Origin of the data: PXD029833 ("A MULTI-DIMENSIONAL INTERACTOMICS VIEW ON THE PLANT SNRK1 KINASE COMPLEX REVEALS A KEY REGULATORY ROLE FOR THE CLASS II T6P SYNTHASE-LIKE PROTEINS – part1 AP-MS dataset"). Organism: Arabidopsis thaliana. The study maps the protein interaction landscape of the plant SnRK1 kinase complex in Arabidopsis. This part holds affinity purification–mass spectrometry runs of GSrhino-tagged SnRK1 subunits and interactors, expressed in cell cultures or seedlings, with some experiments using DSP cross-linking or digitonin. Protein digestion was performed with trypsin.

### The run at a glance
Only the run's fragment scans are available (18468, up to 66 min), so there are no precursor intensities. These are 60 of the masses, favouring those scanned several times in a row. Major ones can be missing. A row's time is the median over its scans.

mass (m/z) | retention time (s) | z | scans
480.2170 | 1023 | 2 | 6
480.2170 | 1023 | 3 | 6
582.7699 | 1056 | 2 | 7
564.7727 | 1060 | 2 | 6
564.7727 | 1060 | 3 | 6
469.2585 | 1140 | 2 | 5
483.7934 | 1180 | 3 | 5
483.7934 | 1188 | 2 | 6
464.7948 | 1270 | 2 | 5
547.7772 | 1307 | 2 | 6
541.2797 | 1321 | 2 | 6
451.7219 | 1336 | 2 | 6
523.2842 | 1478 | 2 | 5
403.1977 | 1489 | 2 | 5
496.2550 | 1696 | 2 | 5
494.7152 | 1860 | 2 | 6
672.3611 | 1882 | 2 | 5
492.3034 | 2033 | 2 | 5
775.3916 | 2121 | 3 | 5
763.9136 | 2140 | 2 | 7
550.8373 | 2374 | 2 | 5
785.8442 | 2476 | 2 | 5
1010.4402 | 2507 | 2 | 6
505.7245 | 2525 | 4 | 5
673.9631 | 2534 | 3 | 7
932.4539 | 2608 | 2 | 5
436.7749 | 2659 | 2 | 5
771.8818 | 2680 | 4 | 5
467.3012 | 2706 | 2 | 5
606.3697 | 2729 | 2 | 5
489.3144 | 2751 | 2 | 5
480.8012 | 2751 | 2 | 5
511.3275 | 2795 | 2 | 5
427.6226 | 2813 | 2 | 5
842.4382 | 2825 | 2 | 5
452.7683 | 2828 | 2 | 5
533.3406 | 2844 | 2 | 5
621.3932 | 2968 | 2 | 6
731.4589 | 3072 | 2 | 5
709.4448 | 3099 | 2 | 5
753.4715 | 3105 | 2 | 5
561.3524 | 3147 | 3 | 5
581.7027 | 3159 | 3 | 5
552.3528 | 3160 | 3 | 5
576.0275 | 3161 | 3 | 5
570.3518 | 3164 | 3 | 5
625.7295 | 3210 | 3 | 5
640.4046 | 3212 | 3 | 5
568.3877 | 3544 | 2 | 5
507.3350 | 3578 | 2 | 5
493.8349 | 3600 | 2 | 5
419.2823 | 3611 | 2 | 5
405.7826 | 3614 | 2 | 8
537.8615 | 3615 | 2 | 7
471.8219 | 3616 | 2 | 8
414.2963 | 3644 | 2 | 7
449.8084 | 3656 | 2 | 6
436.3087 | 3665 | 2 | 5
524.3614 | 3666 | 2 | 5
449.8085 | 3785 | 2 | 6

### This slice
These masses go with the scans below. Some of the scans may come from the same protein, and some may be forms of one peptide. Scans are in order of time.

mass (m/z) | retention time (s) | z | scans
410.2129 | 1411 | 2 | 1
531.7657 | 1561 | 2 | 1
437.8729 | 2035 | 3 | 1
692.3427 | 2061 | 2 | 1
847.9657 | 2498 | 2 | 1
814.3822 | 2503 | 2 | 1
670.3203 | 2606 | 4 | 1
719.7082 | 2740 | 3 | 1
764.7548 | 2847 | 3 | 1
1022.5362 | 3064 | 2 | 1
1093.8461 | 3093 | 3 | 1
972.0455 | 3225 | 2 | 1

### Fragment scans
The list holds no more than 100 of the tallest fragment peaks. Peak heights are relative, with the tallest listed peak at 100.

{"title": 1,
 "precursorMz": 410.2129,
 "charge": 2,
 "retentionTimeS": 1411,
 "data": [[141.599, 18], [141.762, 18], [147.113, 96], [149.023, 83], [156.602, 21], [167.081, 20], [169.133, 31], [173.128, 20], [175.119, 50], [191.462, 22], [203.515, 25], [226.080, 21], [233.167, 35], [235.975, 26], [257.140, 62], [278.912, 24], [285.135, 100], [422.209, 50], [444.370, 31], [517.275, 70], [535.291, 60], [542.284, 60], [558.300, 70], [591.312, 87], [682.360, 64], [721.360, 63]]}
Interpretation: HFLSGMK
P(correct): 98%
Source protein: Mal d 1-associated protein (At2g35900, Q9SJ60)
Explained peaks: y1 = 147.11, a2 = 257.14, b2 = 285.14, y4 = 422.21, y5-H2O = 517.28, y5 = 535.29, y6 = 682.36

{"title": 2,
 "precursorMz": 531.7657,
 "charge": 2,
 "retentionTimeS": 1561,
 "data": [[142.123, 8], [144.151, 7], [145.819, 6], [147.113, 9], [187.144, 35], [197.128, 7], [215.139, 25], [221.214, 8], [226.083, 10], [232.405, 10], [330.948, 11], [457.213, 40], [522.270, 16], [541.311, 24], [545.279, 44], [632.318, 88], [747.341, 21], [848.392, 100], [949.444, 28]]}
Interpretation: LTTDSPLC(cam)R
P(correct): 99%
Source protein: Tetratricopeptide repeat (TPR)-like superfamily protein (TPR8, F4JG03)
Explained peaks: a2 = 187.14, b2-H2O = 197.13, b2 = 215.14, y4 = 545.28, y5 = 632.32, y6 = 747.34, y7 = 848.39, y8 = 949.44

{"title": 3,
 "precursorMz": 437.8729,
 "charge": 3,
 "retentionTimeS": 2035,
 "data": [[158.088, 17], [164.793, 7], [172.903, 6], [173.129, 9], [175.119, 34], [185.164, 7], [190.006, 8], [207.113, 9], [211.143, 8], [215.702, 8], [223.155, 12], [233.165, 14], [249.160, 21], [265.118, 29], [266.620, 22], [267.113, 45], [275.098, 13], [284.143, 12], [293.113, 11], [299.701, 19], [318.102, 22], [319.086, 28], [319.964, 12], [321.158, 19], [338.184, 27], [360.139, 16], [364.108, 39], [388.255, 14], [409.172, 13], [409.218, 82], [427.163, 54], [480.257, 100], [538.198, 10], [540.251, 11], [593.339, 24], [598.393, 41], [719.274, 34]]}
Interpretation: ESPVFNPSDYR as its M+1 isotope
P(correct): 20%
Could also be: ESSQ(deam)TEGPRYR as its M+1 isotope [15%]
Explained peaks under the best match: y1 = 175.12, y2-NH3 = 321.16, y2 = 338.18, y4 = 540.25

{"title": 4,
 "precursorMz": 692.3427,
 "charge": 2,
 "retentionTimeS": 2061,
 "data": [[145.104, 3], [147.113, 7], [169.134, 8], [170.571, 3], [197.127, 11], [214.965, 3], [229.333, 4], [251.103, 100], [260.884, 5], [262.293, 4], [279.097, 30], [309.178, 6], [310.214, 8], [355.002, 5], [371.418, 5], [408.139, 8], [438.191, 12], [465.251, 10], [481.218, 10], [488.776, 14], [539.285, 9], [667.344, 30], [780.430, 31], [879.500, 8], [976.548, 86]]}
Interpretation: DYEPVIQTYQK
P(correct): 99%
Source protein: Hsp70-Hsp90 organizing protein 2 (HOP2, Q5XEP2)
Explained peaks: y1 = 147.11, a2 = 251.10, b2 = 279.10, int PVI = 310.21, b3 = 408.14, y8 2+ = 488.78, y4 = 539.29, y5 = 667.34, y6 = 780.43, y7 = 879.50, y8 = 976.55

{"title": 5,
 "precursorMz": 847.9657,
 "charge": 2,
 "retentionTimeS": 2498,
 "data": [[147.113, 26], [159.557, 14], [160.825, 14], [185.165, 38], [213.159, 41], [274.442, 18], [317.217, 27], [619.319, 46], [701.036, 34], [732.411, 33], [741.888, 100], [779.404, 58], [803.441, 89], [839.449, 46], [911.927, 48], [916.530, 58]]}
Interpretation: IVSLDNHIALAC(cam)AGLK
P(correct): 90%
Source protein: Proteasome subunit alpha type-7-A (PAD1, P30186) (or a close relative)
Explained peaks: y1 = 147.11, a2 = 185.17, b2 = 213.16, y3 = 317.22, y6 = 619.32, y7 = 732.41, y14 2+ = 741.89, b7 = 779.40, y8 = 803.44, precursor-NH3 2+ = 839.45, y9 = 916.53

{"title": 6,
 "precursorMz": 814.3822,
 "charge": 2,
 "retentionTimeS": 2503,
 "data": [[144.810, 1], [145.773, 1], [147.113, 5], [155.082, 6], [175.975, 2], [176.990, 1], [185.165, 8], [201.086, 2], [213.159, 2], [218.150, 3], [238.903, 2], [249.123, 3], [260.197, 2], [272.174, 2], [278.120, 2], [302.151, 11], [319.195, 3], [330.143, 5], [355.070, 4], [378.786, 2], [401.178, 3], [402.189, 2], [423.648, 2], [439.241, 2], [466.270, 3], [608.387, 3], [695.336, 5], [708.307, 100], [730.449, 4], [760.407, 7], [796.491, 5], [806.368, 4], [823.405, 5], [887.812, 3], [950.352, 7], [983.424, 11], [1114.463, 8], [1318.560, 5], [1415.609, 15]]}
Interpretation: VIPGFMC(cam)QGGDFTAK
P(correct): 99%
Source protein: Peptidyl-prolyl cis-trans isomerase CYP18-4 (CYP18-4, Q42406)
Explained peaks: y1 = 147.11, int PG = 155.08, a2 = 185.17, b2 = 213.16, y2 = 218.15, int FT = 249.12, int PGF = 302.15, y3 = 319.20, y4 = 466.27, y7 = 695.34, y13 2+ = 708.31, y8-NH3 = 806.37, y8 = 823.41, y9 = 983.42, y10 = 1114.46, y12 = 1318.56, y13 = 1415.61

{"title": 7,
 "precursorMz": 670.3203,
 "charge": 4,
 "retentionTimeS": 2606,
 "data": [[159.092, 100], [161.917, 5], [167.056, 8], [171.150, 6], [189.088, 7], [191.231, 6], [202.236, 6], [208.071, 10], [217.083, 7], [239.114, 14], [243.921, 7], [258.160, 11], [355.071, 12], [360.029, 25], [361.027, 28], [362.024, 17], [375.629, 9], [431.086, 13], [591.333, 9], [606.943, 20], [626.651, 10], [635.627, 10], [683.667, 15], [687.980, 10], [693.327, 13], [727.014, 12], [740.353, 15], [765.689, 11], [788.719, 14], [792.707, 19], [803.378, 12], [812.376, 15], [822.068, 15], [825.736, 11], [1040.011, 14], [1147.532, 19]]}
Interpretation: no reliable match

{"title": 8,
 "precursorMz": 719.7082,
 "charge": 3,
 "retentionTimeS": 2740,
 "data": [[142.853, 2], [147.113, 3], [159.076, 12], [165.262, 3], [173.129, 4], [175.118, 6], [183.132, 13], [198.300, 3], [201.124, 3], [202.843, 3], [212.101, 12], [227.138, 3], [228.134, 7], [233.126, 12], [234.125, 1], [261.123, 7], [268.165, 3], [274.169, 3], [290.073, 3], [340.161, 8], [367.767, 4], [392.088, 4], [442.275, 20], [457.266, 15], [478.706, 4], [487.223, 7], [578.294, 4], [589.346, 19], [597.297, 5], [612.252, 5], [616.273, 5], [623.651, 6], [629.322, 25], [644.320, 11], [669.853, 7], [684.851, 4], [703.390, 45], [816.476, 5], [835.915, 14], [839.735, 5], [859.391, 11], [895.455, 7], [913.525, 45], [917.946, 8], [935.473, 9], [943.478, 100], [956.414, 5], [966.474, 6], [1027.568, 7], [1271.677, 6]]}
Interpretation: SALPNQFEDKNPLNFPGLR
P(correct): 99%
Source protein: Mal d 1-associated protein (At2g35900, Q9SJ60)
Explained peaks: b2 = 159.08, y1 = 175.12, int PN = 212.10, int LN = 228.13, int PGL = 268.17, int PNQ = 340.16, y4 = 442.28, y8 2+ = 457.27, y5 = 589.35, int PNQFE = 616.27, y16 3+ = 629.32, y6 = 703.39, y7 = 816.48, y8 = 913.53, y16 2+ = 943.48, y9 = 1027.57

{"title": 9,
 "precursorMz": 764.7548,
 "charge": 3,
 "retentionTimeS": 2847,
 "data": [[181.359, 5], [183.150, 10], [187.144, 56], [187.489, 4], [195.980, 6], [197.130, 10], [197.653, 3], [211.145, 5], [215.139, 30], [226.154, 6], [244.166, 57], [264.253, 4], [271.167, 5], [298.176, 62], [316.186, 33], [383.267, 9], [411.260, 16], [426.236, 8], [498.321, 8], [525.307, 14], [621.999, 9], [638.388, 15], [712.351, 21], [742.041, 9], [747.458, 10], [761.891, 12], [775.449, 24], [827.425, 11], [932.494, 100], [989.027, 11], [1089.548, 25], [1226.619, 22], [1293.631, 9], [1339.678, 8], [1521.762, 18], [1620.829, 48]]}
Interpretation: TLTIPITNVIHPEYEEVVPK
P(correct): 90%
Source protein: hypothetical protein (At4g28480, A0A178V4Q1)
Explained peaks: int IP-CO = 183.15, a2 = 187.14, b2-H2O = 197.13, int IP = 211.15, b2 = 215.14, y2-H2O = 226.15, y2 = 244.17, b3-H2O = 298.18, b3 = 316.19, b4-H2O = 411.26, int PITN = 426.24, int PITNV = 525.31, int PITNVI = 638.39, y14 2+ = 827.43, y16 2+ = 932.49, y17 2+ = 989.03, y9 = 1089.55, y10 = 1226.62, y11 = 1339.68

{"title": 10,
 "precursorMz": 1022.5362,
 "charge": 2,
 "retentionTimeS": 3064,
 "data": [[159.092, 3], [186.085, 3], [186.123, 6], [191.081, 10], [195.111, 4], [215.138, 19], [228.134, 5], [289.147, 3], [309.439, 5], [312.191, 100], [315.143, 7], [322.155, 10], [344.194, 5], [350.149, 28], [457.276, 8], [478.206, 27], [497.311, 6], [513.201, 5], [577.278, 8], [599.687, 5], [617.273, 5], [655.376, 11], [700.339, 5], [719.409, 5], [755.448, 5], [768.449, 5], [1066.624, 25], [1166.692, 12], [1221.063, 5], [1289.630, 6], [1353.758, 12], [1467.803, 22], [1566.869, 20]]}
Interpretation: YWQVNGMVGQLLSAGKPPV
P(correct): 99%
Source protein: Mitochondrial import inner membrane translocase subunit TIM10 (TIM10, Q9ZW33)
Explained peaks: imm W = 159.09, int GQ = 186.09, int GK = 186.12, int PP = 195.11, y2 = 215.14, int QV = 228.13, y3 = 312.19, int WQ = 315.14, a2 = 322.16, int SAGK = 344.19, b2 = 350.15, b3 = 478.21, y5 = 497.31, b4 = 577.28, y7 = 655.38, y8 = 768.45, y11 = 1066.62, y14 = 1353.76, y15 = 1467.80, y16 = 1566.87

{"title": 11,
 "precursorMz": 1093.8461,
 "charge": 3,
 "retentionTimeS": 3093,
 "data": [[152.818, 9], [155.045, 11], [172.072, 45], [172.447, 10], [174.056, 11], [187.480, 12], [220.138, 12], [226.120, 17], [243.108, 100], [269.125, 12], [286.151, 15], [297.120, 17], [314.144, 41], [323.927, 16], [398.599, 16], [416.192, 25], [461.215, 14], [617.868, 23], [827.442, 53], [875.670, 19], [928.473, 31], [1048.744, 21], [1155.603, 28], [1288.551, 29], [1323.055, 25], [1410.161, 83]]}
Interpretation: GNAAFSSGDFDSAVNHFTDAINLTPTNHVLF
P(correct): 60%
Source protein: Hsp70-Hsp90 organizing protein 2 (HOP2, Q5XEP2) (or a close relative), if the peptide is right
Explained peaks: b2-NH3 = 155.05, b2 = 172.07, b3 = 243.11, a4 = 286.15, b4-NH3 = 297.12, b4 = 314.14, b5 = 461.22, y7 = 827.44, y8 = 928.47, y10 = 1155.60, y26 2+ = 1410.16

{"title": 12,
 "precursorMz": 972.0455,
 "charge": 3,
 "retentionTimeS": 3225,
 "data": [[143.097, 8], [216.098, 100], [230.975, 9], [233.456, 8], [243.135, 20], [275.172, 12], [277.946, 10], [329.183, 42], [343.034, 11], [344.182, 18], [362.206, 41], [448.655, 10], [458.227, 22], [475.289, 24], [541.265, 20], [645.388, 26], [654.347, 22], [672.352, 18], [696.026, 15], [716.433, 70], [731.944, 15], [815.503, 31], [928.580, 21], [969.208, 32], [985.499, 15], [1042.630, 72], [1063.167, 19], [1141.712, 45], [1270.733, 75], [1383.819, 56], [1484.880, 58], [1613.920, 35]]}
Interpretation: not identified

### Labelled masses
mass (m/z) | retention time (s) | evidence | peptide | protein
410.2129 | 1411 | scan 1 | HFLSGMK | Mal d 1-associated protein (Q9SJ60)
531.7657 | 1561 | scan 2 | LTTDSPLC(cam)R | TPR8
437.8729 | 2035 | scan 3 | ESPVFNPSDYR as its M+1 isotope (only a guess) | -
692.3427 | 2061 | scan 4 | DYEPVIQTYQK | HOP2
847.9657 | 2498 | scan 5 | IVSLDNHIALAC(cam)AGLK | PAD1 (or a close relative)
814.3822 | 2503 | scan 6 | VIPGFMC(cam)QGGDFTAK | CYP18-4
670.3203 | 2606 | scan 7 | unknown | -
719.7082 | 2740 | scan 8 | SALPNQFEDKNPLNFPGLR | Mal d 1-associated protein (Q9SJ60)
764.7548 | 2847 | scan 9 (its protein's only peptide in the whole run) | TLTIPITNVIHPEYEEVVPK | hypothetical protein (A0A178V4Q1) (rests on one peptide)
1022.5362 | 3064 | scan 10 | YWQVNGMVGQLLSAGKPPV | TIM10
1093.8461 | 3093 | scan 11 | GNAAFSSGDFDSAVNHFTDAINLTPTNHVLF (uncertain) | HOP2 (or a close relative), if the peptide is right
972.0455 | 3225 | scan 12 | unknown | -

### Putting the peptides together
- Scans 1 and 8: 2 peptides of Mal d 1-associated protein (At2g35900, Q9SJ60). These scans cover residues 94-112 and 121-127 of its 192 residues.